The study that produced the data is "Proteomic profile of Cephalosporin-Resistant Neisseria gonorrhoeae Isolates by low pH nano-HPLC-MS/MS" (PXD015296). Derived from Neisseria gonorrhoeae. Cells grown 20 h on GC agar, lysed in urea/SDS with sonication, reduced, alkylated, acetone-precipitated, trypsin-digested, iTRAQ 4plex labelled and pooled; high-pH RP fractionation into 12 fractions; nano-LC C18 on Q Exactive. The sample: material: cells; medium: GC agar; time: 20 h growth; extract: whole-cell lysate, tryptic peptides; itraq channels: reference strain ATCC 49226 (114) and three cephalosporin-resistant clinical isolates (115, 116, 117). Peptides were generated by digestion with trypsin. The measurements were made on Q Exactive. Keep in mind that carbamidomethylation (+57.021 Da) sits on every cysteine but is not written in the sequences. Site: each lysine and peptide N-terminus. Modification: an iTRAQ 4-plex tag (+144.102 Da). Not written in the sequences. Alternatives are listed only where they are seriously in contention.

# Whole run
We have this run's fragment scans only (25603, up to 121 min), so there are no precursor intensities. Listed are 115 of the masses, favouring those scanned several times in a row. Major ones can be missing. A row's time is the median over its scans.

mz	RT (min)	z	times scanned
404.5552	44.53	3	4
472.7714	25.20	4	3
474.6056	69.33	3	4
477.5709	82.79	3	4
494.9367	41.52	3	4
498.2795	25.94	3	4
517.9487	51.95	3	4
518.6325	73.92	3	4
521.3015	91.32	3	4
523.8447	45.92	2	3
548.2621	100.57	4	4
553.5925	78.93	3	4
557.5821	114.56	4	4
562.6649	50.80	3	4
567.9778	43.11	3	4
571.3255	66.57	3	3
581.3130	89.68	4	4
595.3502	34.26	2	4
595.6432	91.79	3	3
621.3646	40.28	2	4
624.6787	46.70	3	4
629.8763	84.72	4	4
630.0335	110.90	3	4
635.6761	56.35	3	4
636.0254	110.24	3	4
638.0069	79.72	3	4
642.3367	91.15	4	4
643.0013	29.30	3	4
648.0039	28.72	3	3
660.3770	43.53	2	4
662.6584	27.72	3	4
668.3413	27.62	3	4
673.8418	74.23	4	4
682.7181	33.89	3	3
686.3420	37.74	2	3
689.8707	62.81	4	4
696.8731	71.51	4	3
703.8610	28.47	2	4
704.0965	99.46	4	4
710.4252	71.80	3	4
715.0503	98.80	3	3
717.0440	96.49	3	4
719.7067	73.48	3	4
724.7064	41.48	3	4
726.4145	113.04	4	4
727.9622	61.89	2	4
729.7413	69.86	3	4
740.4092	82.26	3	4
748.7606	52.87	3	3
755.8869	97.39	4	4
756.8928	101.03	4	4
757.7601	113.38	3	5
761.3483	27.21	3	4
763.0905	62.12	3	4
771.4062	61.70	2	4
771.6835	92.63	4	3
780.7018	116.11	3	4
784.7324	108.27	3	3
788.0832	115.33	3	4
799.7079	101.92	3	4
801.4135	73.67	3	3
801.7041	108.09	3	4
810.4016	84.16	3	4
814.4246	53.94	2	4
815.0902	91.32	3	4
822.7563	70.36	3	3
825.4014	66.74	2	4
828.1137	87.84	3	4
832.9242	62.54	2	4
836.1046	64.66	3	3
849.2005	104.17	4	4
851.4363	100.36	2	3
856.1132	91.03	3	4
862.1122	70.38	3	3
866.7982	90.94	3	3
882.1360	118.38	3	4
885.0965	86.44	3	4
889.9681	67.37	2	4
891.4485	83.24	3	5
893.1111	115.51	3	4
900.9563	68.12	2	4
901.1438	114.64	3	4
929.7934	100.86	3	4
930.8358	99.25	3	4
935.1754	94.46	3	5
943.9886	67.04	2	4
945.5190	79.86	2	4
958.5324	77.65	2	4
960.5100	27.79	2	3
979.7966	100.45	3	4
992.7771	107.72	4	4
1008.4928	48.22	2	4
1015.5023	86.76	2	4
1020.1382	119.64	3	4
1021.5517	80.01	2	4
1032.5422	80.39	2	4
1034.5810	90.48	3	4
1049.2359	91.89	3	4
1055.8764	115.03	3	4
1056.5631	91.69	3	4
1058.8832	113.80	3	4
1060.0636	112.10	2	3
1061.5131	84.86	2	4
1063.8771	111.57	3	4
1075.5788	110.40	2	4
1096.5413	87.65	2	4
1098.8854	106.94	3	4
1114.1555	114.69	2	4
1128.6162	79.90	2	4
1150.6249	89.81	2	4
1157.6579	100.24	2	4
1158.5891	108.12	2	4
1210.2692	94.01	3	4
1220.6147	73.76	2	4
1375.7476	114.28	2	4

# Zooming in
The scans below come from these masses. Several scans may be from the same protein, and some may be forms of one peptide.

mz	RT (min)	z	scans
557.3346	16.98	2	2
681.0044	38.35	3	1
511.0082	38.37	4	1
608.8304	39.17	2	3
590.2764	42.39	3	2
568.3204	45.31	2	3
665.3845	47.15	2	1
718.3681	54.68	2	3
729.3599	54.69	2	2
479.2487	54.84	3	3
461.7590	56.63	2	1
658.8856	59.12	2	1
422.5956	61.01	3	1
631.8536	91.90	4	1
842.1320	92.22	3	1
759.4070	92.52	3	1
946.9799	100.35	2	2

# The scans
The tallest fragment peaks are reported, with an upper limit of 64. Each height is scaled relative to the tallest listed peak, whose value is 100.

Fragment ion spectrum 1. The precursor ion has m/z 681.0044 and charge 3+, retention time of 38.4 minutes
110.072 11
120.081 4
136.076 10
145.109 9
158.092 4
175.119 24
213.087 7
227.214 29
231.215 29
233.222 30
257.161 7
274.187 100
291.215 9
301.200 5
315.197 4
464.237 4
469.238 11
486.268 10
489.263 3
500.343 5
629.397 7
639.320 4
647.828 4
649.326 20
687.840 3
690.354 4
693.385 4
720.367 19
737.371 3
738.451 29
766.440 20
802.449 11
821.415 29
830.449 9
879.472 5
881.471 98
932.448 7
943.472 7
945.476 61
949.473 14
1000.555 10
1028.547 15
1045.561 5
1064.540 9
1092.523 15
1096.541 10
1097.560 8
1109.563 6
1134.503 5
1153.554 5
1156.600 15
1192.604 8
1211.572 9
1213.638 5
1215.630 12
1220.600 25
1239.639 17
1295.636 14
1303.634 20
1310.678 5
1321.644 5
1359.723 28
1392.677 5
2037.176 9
Top hit: KM[+15.9949]EHDFQTAYPDVR
Estimated probability: 99%
Alternative assignments: none close
Protein: Phosphoenolpyruvate carboxylase (ppc, Q5F5A9)
Labelled peaks:
110.072	imm H
120.081	imm F
136.076	imm Y
145.109	cleaved tag
158.092	y(1)-NH3
175.119	y(1)
213.087	int PD
257.161	y(2)-NH3
274.187	y(2)
464.237	b(5)-H2O^2
469.238	y(4)-NH3
486.268	y(4)
500.343	b(2)-CH4SO
649.326	y(5)
687.840	b(9)-H2O^2
693.385	b(3)
720.367	y(6)
766.440	b(4)-CH4SO
802.449	a(4)
821.415	y(7)
830.449	b(4)
881.471	b(5)-CH4SO
932.448	y(8)-NH3
945.476	b(5)
949.473	y(8)
1096.541	y(9)
1156.600	b(7)-CH4SO
1192.604	a(7)
1211.572	y(10)
1220.600	b(7)
1303.634	b(8)-H2O
1321.644	b(8)
1392.677	b(9)

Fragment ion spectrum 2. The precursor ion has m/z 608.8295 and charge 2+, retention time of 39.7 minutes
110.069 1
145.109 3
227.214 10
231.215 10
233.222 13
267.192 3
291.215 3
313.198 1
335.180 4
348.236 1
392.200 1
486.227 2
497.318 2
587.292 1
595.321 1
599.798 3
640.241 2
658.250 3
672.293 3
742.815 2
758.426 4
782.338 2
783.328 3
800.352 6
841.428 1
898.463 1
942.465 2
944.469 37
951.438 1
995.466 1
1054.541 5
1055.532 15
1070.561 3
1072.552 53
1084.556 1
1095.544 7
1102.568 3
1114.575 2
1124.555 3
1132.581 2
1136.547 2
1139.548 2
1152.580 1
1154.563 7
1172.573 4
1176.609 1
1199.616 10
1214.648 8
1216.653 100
Top hit: unknown

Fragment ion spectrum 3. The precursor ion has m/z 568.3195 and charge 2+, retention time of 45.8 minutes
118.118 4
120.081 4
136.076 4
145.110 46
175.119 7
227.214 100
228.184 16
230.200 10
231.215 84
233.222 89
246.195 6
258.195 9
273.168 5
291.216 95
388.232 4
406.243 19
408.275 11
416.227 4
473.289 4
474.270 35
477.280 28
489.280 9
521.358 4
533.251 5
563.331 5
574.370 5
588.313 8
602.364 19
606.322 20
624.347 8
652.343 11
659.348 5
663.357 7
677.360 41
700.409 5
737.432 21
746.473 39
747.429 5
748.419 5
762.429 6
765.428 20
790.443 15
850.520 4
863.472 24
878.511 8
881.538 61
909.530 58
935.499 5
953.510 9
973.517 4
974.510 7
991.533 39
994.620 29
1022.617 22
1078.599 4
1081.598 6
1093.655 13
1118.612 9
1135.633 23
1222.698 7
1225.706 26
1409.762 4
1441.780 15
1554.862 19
Top hit: QTVLNFNR
Estimated probability: 90%
Alternative assignments: none close
Protein: Phosphoenolpyruvate carboxylase (ppc, Q5F5A9)
Labelled peaks:
120.081	imm F
145.110	cleaved tag
175.119	y(1)
273.168	b(1)
473.289	b(3)
533.251	y(4)-NH3
663.357	y(5)
700.409	b(5)
762.429	y(6)
863.472	y(7)
1135.633	p
Looks chimeric with: LTDKYIAEADK (3+), giving y(1) 291.216, y(2) 406.243, b(3) 474.270, y(3) 477.280, y(4) 606.322, y(5) 677.360, y(6) 790.443, b(5) 909.530, y(7) 953.510, b(6) 1022.617, b(7) 1093.655, b(8) 1222.698, y(8) 1225.706, y(10) 1441.780

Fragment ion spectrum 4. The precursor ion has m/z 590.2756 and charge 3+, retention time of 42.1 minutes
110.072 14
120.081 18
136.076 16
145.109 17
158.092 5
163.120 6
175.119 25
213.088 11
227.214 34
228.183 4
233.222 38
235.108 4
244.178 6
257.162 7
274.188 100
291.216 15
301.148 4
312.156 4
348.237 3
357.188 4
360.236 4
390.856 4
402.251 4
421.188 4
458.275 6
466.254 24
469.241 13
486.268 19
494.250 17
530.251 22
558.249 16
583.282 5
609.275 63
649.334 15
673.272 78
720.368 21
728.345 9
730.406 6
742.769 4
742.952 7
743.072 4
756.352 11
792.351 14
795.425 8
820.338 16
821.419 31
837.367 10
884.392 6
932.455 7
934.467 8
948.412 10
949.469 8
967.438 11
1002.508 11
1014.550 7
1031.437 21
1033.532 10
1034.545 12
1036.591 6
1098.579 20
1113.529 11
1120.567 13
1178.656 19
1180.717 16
Against scan 1, this peptide measures about 272.19 Da lighter. Shared peaks include that scan's y(1), y(2), y(4), y(5), y(6), y(7) and y(8). Moved by the same mass: scan 1's b(3) to 421.188 (b(2) here), b(4) to 558.249 (b(3) here), b(7) to 948.412 (b(6) here).
Top hit: M[+15.9949]EHDFQTAYPDVR
Estimated probability: 99%
Alternative assignments: none close
Protein: Phosphoenolpyruvate carboxylase (ppc, Q5F5A9)
Labelled peaks:
110.072	imm H
120.081	imm F
136.076	imm Y
145.109	cleaved tag
158.092	y(1)-NH3
175.119	y(1)
213.088	int PD
235.108	int AY
257.162	y(2)-NH3
274.188	y(2)
312.156	int PDV
357.188	b(2)-CH4SO
421.188	b(2)
469.241	y(4)-NH3
486.268	y(4)
494.250	b(3)-CH4SO
530.251	a(3)
558.249	b(3)
609.275	b(4)-CH4SO
649.334	y(5)
673.272	b(4)
720.368	y(6)
792.351	a(5)
820.338	b(5)
821.419	y(7)
932.455	y(8)-NH3
948.412	b(6)
949.469	y(8)
1031.437	b(7)-H2O

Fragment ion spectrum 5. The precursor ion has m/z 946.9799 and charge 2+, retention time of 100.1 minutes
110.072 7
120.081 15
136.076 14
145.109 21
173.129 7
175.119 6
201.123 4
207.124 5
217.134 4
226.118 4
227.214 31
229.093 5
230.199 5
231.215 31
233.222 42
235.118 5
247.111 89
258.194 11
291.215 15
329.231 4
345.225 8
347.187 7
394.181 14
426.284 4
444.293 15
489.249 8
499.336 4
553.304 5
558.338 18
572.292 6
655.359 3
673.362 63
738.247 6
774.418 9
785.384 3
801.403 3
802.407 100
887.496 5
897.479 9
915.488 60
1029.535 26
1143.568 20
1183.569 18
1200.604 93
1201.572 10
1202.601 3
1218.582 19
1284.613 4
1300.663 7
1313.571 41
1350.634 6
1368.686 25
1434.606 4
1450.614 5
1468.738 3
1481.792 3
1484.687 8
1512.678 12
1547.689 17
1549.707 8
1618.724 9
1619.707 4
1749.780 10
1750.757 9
Top hit: LSVNDEINNGVSIFPM
Estimated probability: 99%
Alternative assignments: none close
Protein: Phosphoenolpyruvate carboxylase (ppc, Q5F5A9)
Labelled peaks:
120.081	imm F
145.109	cleaved tag
173.129	int SI-CO
201.123	int SI
229.093	int NN
230.199	a(1)
247.111	y(2)
258.194	b(1)
345.225	b(2)
394.181	y(3)
426.284	b(3)-H2O
444.293	b(3)
558.338	b(4)
655.359	b(5)-H2O
673.362	b(5)
785.384	b(6)-NH3
802.407	b(6)
887.496	a(7)
897.479	b(7)-H2O
915.488	b(7)
1029.535	b(8)
1143.568	b(9)
1183.569	b(10)-NH3
1200.604	b(10)
1202.601	y(11)-H2O
1368.686	b(12)-H2O
1618.724	y(15)-NH3

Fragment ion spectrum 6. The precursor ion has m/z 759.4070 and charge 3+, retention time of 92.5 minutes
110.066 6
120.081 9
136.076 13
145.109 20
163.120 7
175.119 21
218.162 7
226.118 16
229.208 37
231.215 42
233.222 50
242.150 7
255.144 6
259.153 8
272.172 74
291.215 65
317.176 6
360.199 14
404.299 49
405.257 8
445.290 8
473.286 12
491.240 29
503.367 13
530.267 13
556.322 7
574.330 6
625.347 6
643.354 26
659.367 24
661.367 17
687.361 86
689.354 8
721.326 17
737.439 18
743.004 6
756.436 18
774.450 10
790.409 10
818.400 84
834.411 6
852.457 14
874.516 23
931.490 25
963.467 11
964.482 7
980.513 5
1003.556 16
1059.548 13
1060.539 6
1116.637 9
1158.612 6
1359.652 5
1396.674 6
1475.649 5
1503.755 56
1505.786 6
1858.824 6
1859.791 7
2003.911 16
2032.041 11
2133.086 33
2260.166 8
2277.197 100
Top hit: unassigned
Part of the spectrum fits: MTGGPVMIQVLEGENAVLK (3+), giving y(1) 291.215, y(2) 404.299, b(4) 491.240, y(3) 503.367, b(6) 687.361, b(7) 818.400, y(7) 874.516, b(8) 931.490, y(8) 1003.556, b(9) 1059.548, y(9) 1116.637, b(10) 1158.612

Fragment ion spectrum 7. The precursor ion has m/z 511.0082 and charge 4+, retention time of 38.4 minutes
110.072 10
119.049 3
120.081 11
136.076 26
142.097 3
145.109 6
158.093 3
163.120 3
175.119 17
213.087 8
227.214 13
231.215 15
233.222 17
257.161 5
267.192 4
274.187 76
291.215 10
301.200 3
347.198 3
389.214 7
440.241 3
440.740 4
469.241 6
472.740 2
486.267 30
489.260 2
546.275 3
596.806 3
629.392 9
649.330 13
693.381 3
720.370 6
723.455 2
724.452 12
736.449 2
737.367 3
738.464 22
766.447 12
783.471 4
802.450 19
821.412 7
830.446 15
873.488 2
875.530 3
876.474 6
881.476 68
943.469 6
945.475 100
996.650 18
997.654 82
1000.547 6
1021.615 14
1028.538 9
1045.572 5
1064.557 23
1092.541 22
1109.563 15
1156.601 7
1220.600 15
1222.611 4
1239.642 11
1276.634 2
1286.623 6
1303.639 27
Same neutral mass as scan 1, at another charge and at about the same time. Recurring here: scan 1's b(5), b(7), y(1), y(2), y(4), y(5), y(6) and y(7).
Top hit: KM[+15.9949]EHDFQTAYPDVR
Estimated probability: 99%
Alternative assignments: none close
Protein: Phosphoenolpyruvate carboxylase (ppc, Q5F5A9)
Labelled peaks:
110.072	imm H
120.081	imm F
136.076	imm Y
145.109	cleaved tag
158.093	y(1)-NH3
175.119	y(1)
213.087	int PD
257.161	y(2)-NH3
274.187	y(2)
347.198	b(3)^2
389.214	y(3)
469.241	y(4)-NH3
486.267	y(4)
649.330	y(5)
693.381	b(3)
720.370	y(6)
766.447	b(4)-CH4SO
802.450	a(4)
821.412	y(7)
830.446	b(4)
881.476	b(5)-CH4SO
945.475	b(5)
1028.538	b(6)-CH4SO
1092.541	b(6)
1156.601	b(7)-CH4SO
1220.600	b(7)
1303.639	b(8)-H2O

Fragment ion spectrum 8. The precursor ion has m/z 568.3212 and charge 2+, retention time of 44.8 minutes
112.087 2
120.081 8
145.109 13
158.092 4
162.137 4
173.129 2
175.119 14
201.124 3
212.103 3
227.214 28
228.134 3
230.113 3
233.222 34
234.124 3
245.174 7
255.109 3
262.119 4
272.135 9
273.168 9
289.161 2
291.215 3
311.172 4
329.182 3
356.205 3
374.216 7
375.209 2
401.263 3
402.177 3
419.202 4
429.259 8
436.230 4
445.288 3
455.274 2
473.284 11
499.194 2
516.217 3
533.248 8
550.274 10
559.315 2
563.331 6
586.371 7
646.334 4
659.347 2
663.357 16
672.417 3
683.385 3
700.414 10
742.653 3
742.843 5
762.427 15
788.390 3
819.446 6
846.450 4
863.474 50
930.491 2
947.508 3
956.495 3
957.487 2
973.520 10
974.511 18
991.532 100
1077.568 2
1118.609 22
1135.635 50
Same precursor as scan 3. Shared peaks include scan 3's b(1), b(3), b(5), y(1), y(5), y(6) and y(7).
Top hit: QTVLNFNR
Estimated probability: 99%
Alternative assignments: none close
Protein: Phosphoenolpyruvate carboxylase (ppc, Q5F5A9)
Labelled peaks:
112.087	imm R-NH3
120.081	imm F
145.109	cleaved tag
158.092	y(1)-NH3
175.119	y(1)
245.174	a(1)
272.135	y(2)-NH3
273.168	b(1)
289.161	y(2)
356.205	b(2)-H2O
374.216	b(2)
419.202	y(3)-NH3
436.230	y(3)
445.288	a(3)
455.274	b(3)-H2O
473.284	b(3)
533.248	y(4)-NH3
550.274	y(4)
559.315	p-H2O^2
586.371	b(4)
646.334	y(5)-NH3
663.357	y(5)
672.417	a(5)
683.385	b(5)-NH3
700.414	b(5)
762.427	y(6)
846.450	y(7)-NH3
863.474	y(7)
1135.635	p

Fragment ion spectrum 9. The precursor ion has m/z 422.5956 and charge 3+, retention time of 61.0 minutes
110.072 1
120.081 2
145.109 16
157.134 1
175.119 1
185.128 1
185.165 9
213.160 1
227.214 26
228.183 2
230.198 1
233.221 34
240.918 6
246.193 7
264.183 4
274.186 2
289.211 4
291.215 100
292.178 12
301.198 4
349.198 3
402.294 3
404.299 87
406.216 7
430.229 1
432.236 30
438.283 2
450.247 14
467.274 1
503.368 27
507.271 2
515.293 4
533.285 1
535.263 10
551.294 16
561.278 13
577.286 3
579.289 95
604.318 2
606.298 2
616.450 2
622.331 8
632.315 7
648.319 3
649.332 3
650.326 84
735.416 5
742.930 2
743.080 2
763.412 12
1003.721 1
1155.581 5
Top hit: FGTEALVIK
Estimated probability: 99%
Alternative assignments: none close
Protein: Large ribosomal subunit protein uL6 (rplF, Q5F5U2)
Labelled peaks:
120.081	imm F
145.109	cleaved tag
157.134	int AL-CO
185.128	int AL
185.165	int LV-CO
213.160	int LV
264.183	a(1)
274.186	y(1)-NH3
291.215	y(1)
292.178	b(1)
349.198	b(2)
404.299	y(2)
432.236	b(3)-H2O
450.247	b(3)
503.368	y(3)
551.294	a(4)
561.278	b(4)-H2O
579.289	b(4)
616.450	y(4)
622.331	a(5)
632.315	b(5)-H2O
650.326	b(5)
735.416	a(6)
763.412	b(6)

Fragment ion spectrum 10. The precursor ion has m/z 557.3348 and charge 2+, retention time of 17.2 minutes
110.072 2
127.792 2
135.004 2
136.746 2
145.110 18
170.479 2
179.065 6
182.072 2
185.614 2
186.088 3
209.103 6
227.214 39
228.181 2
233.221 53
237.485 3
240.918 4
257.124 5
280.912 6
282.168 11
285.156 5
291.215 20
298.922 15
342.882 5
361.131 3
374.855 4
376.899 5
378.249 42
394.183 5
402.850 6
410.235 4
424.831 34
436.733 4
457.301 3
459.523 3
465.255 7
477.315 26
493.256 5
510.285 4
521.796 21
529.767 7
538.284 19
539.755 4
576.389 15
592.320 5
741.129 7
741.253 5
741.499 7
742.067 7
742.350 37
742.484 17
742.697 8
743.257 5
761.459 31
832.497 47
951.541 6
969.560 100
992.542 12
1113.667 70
Top hit: HAGQVVSK
Estimated probability: 99%
Alternative assignments: none close
Protein: DNA-binding response regulator in two-component regulatory system with CpxA (ompR, A0A1D3FZ44)
Labelled peaks:
110.072	imm H
145.110	cleaved tag
257.124	int AGQ
282.168	b(1)
285.156	int GQV
291.215	y(1)
378.249	y(2)
410.235	b(3)
477.315	y(3)
538.284	b(4)
576.389	y(4)
761.459	y(6)
832.497	y(7)
1113.667	p

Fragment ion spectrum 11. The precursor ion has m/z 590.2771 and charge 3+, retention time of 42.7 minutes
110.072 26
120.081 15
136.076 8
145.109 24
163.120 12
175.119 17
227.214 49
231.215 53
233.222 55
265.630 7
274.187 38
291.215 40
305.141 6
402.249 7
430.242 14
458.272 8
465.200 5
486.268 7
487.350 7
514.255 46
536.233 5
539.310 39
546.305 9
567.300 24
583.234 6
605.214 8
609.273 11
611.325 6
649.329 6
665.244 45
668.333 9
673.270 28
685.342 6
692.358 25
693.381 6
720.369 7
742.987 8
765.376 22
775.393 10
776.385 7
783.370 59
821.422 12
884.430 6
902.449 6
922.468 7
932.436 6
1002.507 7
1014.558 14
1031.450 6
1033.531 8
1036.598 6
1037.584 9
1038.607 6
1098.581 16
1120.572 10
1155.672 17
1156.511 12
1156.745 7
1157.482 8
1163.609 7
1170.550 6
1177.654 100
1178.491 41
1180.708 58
The same precursor as scan 4. The peaks in common include scan 4's b(4), y(1), y(2), y(4), y(5), y(6) and y(7).
Top hit: M[+15.9949]EHDFQTAYPDVR
Estimated probability: 99%
Alternative assignments: none close
Protein: Phosphoenolpyruvate carboxylase (ppc, Q5F5A9)
Labelled peaks:
110.072	imm H
120.081	imm F
136.076	imm Y
145.109	cleaved tag
175.119	y(1)
274.187	y(2)
486.268	y(4)
609.273	b(4)-CH4SO
649.329	y(5)
673.270	b(4)
720.369	y(6)
821.422	y(7)
932.436	y(8)-NH3
1031.450	b(7)-H2O

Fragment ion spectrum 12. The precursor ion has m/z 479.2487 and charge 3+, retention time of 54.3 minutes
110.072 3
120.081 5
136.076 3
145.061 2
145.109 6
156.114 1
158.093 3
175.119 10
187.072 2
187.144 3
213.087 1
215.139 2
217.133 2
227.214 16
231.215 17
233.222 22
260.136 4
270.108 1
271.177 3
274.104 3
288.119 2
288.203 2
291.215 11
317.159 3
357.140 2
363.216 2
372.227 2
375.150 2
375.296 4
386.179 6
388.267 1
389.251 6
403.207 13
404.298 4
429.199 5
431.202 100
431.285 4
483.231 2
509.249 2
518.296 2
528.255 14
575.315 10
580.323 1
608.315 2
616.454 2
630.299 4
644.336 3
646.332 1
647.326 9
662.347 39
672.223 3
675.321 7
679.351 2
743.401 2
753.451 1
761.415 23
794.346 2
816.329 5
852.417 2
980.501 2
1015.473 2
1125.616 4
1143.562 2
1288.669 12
Top hit: DGNPFVSGETLR
Estimated probability: 99%
Alternative assignments: none close
Protein: Phosphoenolpyruvate carboxylase (ppc, Q5F5A9)
Labelled peaks:
120.081	imm F
145.061	int SG
145.109	cleaved tag
158.093	y(1)-NH3
175.119	y(1)
187.072	int GE
187.144	int TL-CO
215.139	int TL
260.136	b(1)
270.108	int GET-H2O
271.177	y(2)-NH3
274.104	int SGE
288.119	int GET
288.203	y(2)
317.159	b(2)
372.227	y(3)-NH3
375.150	int SGET
389.251	y(3)
403.207	a(3)
431.202	b(3)
518.296	y(4)
528.255	b(4)
575.315	y(5)
644.336	y(6)-H2O
647.326	a(5)
662.347	y(6)
675.321	b(5)
743.401	y(7)-H2O
761.415	y(7)

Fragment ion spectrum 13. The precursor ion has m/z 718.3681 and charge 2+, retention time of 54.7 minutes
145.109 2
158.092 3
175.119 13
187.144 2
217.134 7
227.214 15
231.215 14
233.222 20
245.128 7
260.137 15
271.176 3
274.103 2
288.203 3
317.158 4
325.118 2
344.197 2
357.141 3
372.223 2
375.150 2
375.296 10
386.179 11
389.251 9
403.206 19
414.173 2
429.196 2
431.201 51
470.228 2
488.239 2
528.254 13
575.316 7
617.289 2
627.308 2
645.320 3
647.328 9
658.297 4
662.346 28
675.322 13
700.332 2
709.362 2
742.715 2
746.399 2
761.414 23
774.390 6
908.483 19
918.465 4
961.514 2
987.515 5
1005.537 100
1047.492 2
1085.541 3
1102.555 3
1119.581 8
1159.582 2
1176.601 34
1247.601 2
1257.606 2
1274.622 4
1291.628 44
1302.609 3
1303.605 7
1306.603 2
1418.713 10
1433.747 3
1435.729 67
Same neutral mass as scan 12, in a different charge state and at about the same time. The peaks in common include that scan's b(4), b(5), y(1), y(2), y(3), y(5), y(6) and y(7).
Top hit: DGNPFVSGETLR
Estimated probability: 99%
Alternative assignments: none close
Protein: Phosphoenolpyruvate carboxylase (ppc, Q5F5A9)
Labelled peaks:
145.109	cleaved tag
158.092	y(1)-NH3
175.119	y(1)
217.134	int PF-CO
245.128	int PF
260.137	b(1)
271.176	y(2)-NH3
274.103	int SGE
288.203	y(2)
317.158	b(2)
344.197	int PFV
372.223	y(3)-NH3
375.150	int SGET
389.251	y(3)
403.206	a(3)
414.173	b(3)-NH3
431.201	b(3)
528.254	b(4)
575.316	y(5)
617.289	int PFVSGE
645.320	y(6)-NH3
647.328	a(5)
658.297	b(5)-NH3
662.346	y(6)
675.322	b(5)
709.362	p-H2O^2
746.399	a(6)
761.414	y(7)
774.390	b(6)
908.483	y(8)
1005.537	y(9)
1047.492	b(9)
1102.555	y(10)-NH3
1119.581	y(10)
1159.582	y(11)-NH3
1176.601	y(11)
1435.729	p

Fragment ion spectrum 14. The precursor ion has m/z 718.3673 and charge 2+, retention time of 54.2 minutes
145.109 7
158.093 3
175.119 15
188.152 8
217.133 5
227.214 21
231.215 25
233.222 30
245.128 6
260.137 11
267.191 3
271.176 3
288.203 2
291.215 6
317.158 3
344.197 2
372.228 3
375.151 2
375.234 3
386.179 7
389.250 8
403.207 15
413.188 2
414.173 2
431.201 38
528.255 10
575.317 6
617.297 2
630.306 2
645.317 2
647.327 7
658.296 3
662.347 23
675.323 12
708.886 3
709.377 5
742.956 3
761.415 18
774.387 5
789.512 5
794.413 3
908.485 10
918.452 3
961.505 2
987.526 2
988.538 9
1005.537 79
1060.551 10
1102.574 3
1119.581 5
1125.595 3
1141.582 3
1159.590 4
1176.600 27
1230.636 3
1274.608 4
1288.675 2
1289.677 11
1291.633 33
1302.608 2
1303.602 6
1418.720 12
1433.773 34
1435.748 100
The same precursor as scan 13. The peaks in common include that scan's y(3), y(5), y(6), y(7), y(8), y(9), y(10) and y(11).
Top hit: DGNPFVSGETLR
Estimated probability: 99%
Alternative assignments: none close
Protein: Phosphoenolpyruvate carboxylase (ppc, Q5F5A9)
Labelled peaks:
145.109	cleaved tag
158.093	y(1)-NH3
175.119	y(1)
217.133	int PF-CO
245.128	int PF
260.137	b(1)
271.176	y(2)-NH3
288.203	y(2)
317.158	b(2)
344.197	int PFV
372.228	y(3)-NH3
375.151	int SGET
389.250	y(3)
403.207	a(3)
413.188	b(3)-H2O
414.173	b(3)-NH3
431.201	b(3)
528.255	b(4)
575.317	y(5)
617.297	int PFVSGE
645.317	y(6)-NH3
647.327	a(5)
658.296	b(5)-NH3
662.347	y(6)
675.323	b(5)
761.415	y(7)
774.387	b(6)
908.485	y(8)
918.452	b(8)
987.526	y(9)-H2O
1005.537	y(9)
1119.581	y(10)
1176.600	y(11)

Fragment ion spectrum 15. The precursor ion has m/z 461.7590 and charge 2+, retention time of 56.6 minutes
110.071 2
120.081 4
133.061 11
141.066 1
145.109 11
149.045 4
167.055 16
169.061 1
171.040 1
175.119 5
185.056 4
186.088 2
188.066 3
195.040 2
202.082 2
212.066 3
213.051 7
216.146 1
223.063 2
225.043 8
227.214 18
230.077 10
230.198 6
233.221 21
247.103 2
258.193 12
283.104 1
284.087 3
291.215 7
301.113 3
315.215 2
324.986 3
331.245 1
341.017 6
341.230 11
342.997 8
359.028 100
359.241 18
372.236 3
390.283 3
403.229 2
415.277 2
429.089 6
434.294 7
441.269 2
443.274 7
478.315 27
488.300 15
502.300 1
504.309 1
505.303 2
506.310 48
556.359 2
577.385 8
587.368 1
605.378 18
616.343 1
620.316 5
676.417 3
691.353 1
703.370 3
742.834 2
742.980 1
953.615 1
Top hit: LTFVANN
Estimated probability: 99%
Alternative assignments: none close
Protein: Large ribosomal subunit protein uL6 (rplF, Q5F5U2)
Labelled peaks:
120.081	imm F
133.061	y(1)
145.109	cleaved tag
230.077	y(2)-NH3
230.198	a(1)
247.103	y(2)
258.193	b(1)
301.113	y(3)-NH3
331.245	a(2)
341.230	b(2)-H2O
359.241	b(2)
478.315	a(3)
488.300	b(3)-H2O
506.310	b(3)
577.385	a(4)
587.368	b(4)-H2O
605.378	b(4)
676.417	b(5)

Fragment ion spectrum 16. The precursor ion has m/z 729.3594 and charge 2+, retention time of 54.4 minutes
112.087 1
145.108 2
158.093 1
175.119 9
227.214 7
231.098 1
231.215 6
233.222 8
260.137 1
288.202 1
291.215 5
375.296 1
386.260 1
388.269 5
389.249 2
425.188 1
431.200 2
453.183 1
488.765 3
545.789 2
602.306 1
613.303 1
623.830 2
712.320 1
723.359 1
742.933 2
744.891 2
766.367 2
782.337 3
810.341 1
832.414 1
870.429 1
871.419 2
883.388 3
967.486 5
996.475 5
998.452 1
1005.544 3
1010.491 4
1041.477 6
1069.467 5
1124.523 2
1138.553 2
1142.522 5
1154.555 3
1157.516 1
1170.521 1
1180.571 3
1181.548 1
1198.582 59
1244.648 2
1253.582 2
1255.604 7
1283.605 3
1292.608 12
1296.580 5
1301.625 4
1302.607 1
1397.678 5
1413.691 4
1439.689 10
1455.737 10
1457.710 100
Top hit: not identified

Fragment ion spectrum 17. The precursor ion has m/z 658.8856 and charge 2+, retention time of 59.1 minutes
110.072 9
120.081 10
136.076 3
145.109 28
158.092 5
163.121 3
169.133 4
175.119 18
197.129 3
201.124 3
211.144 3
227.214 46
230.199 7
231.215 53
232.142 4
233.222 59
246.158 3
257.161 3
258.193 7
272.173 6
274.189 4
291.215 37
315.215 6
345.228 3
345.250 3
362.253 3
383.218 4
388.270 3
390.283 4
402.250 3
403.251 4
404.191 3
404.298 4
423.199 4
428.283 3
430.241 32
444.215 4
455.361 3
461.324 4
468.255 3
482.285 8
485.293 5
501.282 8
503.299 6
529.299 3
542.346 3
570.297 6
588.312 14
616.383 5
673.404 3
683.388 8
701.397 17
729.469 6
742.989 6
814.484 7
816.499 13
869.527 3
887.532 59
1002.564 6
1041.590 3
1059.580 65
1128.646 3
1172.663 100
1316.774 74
Top hit: LGDASLIQTVR
Estimated probability: 99%
Alternative assignments: none close
Protein: DNA-binding response regulator in two-component regulatory system with CpxA (ompR, A0A1D3FZ44)
Labelled peaks:
145.109	cleaved tag
158.092	y(1)-NH3
175.119	y(1)
230.199	a(1)
257.161	y(2)-NH3
258.193	b(1)
274.189	y(2)
315.215	b(2)
402.250	a(3)
430.241	b(3)
501.282	b(4)
503.299	y(4)
570.297	b(5)-H2O
588.312	b(5)
616.383	y(5)
673.404	a(6)
683.388	b(6)-H2O
701.397	b(6)
729.469	y(6)
814.484	b(7)
816.499	y(7)
869.527	y(8)-H2O
887.532	y(8)
1002.564	y(9)
1059.580	y(10)
1316.774	p

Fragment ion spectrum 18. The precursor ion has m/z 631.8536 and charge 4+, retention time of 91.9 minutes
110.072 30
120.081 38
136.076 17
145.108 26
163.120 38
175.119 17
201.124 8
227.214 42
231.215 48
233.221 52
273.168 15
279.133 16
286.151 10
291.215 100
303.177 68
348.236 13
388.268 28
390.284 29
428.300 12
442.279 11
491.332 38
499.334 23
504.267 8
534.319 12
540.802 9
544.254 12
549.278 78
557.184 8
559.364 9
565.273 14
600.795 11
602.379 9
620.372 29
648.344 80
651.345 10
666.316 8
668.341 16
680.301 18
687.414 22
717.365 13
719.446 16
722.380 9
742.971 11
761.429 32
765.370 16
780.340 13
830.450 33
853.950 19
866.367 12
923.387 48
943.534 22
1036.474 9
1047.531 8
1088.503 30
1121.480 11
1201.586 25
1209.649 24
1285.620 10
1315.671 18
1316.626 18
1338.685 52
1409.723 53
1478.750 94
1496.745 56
Top hit: QSLFN[-17.0265]LLHEEASPLVVETVK
Estimated probability: 70%
Alternative assignments: none close
Protein: Phosphoenolpyruvate carboxylase (ppc, Q5F5A9), if the peptide is right
Labelled peaks:
110.072	imm H
120.081	imm F
145.108	cleaved tag
273.168	b(1)
291.215	y(1)
390.284	y(2)
491.332	y(3)
540.802	b(8)^2
620.372	y(4)
717.365	b(5)
719.446	y(5)
830.450	b(6)
853.950	b(14)^2
943.534	b(7)
1209.649	b(9)
1338.685	b(10)
1409.723	b(11)
1478.750	b(12)-H2O
1496.745	b(12)

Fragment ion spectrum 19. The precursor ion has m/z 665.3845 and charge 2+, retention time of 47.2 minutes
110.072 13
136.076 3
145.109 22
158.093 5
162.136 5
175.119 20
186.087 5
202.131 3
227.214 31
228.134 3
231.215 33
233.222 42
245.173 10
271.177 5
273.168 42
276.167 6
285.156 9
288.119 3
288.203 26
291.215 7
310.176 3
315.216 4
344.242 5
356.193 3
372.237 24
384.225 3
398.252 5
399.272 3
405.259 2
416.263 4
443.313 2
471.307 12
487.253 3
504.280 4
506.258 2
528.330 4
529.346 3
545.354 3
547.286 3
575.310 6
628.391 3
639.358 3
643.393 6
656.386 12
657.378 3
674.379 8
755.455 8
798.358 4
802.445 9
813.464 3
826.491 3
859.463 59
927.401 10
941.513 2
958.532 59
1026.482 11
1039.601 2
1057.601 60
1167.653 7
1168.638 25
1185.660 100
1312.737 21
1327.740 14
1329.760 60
Top hit: QVVGQVASEIR
Estimated probability: 99%
Alternative assignments: none close
Protein: Large ribosomal subunit protein uL6 (rplF, Q5F5U2)
Labelled peaks:
145.109	cleaved tag
158.093	y(1)-NH3
175.119	y(1)
186.087	int GQ
228.134	int QV
245.173	a(1)
271.177	y(2)-NH3
273.168	b(1)
285.156	int VGQ
288.119	int ASE
288.203	y(2)
344.242	a(2)
356.193	int GQVA
372.237	b(2)
384.225	int VVGQ
443.313	a(3)
471.307	b(3)
487.253	y(4)-NH3
504.280	y(4)
528.330	b(4)
575.310	y(5)
628.391	a(5)
639.358	b(5)-NH3
656.386	b(5)
674.379	y(6)
755.455	b(6)
802.445	y(7)
826.491	b(7)
859.463	y(8)
941.513	y(9)-NH3
958.532	y(9)
1057.601	y(10)
1329.760	p
Looks chimeric with: GITINTSHVEYETETR (3+), giving y(2) 276.167, b(2) 315.216, b(3) 416.263, y(4) 506.258, b(4) 529.346, b(5) 643.393, y(7) 927.401, y(8) 1026.482

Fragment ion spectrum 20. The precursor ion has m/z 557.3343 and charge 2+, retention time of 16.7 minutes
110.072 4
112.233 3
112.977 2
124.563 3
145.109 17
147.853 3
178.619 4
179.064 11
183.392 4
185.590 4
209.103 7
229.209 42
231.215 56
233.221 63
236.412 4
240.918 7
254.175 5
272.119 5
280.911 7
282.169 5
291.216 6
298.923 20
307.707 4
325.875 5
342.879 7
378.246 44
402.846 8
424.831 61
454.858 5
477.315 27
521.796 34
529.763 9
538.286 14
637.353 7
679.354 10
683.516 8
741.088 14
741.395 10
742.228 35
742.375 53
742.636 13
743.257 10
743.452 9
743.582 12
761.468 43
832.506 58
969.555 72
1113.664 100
The same precursor as scan 10. Recurring here: that scan's b(1), b(4), y(1), y(2), y(3), y(6) and y(7).
Top hit: HAGQVVSK
Estimated probability: 99%
Alternative assignments: none close
Protein: DNA-binding response regulator in two-component regulatory system with CpxA (ompR, A0A1D3FZ44)
Labelled peaks:
110.072	imm H
145.109	cleaved tag
254.175	a(1)
282.169	b(1)
291.216	y(1)
378.246	y(2)
477.315	y(3)
538.286	b(4)
637.353	b(5)
743.452	y(6)-H2O
761.468	y(6)
832.506	y(7)
1113.664	p

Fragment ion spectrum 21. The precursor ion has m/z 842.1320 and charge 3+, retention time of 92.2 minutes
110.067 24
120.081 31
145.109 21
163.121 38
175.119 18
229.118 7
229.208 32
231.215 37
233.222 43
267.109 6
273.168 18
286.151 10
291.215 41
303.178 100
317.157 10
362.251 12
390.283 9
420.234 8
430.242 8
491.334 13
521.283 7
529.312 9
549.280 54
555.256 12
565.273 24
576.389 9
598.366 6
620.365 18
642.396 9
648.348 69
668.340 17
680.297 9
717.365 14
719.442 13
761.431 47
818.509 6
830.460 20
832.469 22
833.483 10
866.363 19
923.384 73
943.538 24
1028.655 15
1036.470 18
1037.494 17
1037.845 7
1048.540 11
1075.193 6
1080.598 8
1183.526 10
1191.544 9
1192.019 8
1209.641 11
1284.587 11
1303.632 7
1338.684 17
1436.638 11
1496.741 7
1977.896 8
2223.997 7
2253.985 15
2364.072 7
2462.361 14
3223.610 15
Top hit: QSLFN[-17.0265]LLHEEASPLVVETVK
Estimated probability: 70%
Alternative assignments: none close
Protein: Phosphoenolpyruvate carboxylase (ppc, Q5F5A9), if the peptide is right
Labelled peaks:
120.081	imm F
145.109	cleaved tag
273.168	b(1)
291.215	y(1)
390.283	y(2)
491.334	y(3)
717.365	b(5)
719.442	y(5)
818.509	y(6)
830.460	b(6)
943.538	b(7)
1028.655	y(8)
1080.598	b(8)
1209.641	b(9)
1338.684	b(10)
1496.741	b(12)

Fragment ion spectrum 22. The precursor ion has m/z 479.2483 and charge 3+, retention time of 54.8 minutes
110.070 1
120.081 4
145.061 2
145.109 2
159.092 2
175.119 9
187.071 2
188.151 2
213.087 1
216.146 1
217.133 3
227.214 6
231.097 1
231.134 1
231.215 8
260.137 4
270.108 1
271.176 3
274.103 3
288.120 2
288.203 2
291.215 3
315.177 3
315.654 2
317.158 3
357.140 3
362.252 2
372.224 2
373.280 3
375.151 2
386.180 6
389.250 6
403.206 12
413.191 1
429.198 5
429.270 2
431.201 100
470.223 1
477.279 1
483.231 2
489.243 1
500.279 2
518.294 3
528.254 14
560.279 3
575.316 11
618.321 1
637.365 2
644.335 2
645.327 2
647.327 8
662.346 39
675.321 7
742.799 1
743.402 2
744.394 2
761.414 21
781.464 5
The same precursor as scan 12. Shared peaks include that scan's b(5), y(1), y(2), y(3), y(4), y(5), y(6) and y(7).
Top hit: DGNPFVSGETLR
Estimated probability: 99%
Alternative assignments: none close
Protein: Phosphoenolpyruvate carboxylase (ppc, Q5F5A9)
Labelled peaks:
120.081	imm F
145.061	int SG
145.109	cleaved tag
175.119	y(1)
187.071	int GE
213.087	int ET-H2O
231.097	int ET
260.137	b(1)
270.108	int GET-H2O
271.176	y(2)-NH3
274.103	int SGE
288.120	int GET
288.203	y(2)
317.158	b(2)
372.224	y(3)-NH3
375.151	int SGET
389.250	y(3)
403.206	a(3)
413.191	b(3)-H2O
431.201	b(3)
500.279	y(4)-H2O
518.294	y(4)
528.254	b(4)
575.316	y(5)
644.335	y(6)-H2O
645.327	y(6)-NH3
647.327	a(5)
662.346	y(6)
675.321	b(5)
743.402	y(7)-H2O
744.394	y(7)-NH3
761.414	y(7)

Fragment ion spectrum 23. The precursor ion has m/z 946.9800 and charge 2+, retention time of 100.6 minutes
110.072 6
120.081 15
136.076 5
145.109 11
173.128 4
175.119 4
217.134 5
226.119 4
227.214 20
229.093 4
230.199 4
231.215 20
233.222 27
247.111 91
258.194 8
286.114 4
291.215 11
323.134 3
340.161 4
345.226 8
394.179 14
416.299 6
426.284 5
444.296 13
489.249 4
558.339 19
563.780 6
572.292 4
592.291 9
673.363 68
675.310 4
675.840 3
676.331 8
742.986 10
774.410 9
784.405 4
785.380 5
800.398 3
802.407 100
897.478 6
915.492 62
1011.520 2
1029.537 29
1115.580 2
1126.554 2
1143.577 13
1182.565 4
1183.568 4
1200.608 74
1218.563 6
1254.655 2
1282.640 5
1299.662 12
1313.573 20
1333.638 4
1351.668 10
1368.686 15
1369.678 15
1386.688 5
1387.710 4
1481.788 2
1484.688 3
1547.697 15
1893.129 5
The same precursor as scan 5. Shared peaks include that scan's b(5), b(6), b(7), b(8), b(9), b(10), y(2) and y(3).
Top hit: LSVNDEINNGVSIFPM
Estimated probability: 99%
Alternative assignments: none close
Protein: Phosphoenolpyruvate carboxylase (ppc, Q5F5A9)
Labelled peaks:
120.081	imm F
145.109	cleaved tag
229.093	int NN
230.199	a(1)
247.111	y(2)
258.194	b(1)
286.114	int NNG
345.226	b(2)
394.179	y(3)
416.299	a(3)
426.284	b(3)-H2O
444.296	b(3)
558.339	b(4)
673.363	b(5)
774.410	a(6)
784.405	b(6)-H2O
785.380	b(6)-NH3
802.407	b(6)
897.478	b(7)-H2O
915.492	b(7)
1011.520	b(8)-H2O
1029.537	b(8)
1115.580	a(9)
1126.554	b(9)-NH3
1143.577	b(9)
1183.568	b(10)-NH3
1200.608	b(10)
1282.640	b(11)-NH3
1299.662	b(11)
1368.686	b(12)-H2O
1369.678	b(12)-NH3
1386.688	b(12)
1481.788	b(13)-H2O

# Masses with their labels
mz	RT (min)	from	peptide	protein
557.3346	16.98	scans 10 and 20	HAGQVVSK	ompR
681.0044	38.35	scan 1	KM[+15.9949]EHDFQTAYPDVR	ppc
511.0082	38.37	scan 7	KM[+15.9949]EHDFQTAYPDVR	ppc
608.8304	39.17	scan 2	unassigned	-
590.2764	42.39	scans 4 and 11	M[+15.9949]EHDFQTAYPDVR	ppc
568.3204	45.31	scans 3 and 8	QTVLNFNR	ppc
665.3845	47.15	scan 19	QVVGQVASEIR	rplF
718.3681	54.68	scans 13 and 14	DGNPFVSGETLR	ppc
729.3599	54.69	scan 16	unassigned	-
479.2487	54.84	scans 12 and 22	DGNPFVSGETLR	ppc
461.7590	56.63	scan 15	LTFVANN	rplF
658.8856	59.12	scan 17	LGDASLIQTVR	ompR
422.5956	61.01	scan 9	FGTEALVIK	rplF
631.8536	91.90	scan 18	QSLFN[-17.0265]LLHEEASPLVVETVK (uncertain)	ppc, if the peptide is right
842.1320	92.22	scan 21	QSLFN[-17.0265]LLHEEASPLVVETVK (uncertain)	ppc, if the peptide is right
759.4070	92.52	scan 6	unassigned	-
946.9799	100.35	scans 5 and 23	LSVNDEINNGVSIFPM	ppc

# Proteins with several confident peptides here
- Scans 1, 3, 4, 5, 7, 8, 11, 12, 13, 14, 22 and 23: 5 peptides of Phosphoenolpyruvate carboxylase (ppc, Q5F5A9). These scans cover residues 147-154, 197-212, 224-237 and 253-264 of its 900 residues. Scans 18 and 21 may belong here too.
- Scans 9, 15 and 19: 3 peptides of Large ribosomal subunit protein uL6 (rplF, Q5F5U2). These scans cover residues 19-27, 50-56 and 139-149 of its 177 residues.
- Scans 10, 17 and 20: 2 peptides of DNA-binding response regulator in two-component regulatory system with CpxA (ompR, A0A1D3FZ44). These scans cover residues 169-176 and 206-216 of its 225 residues.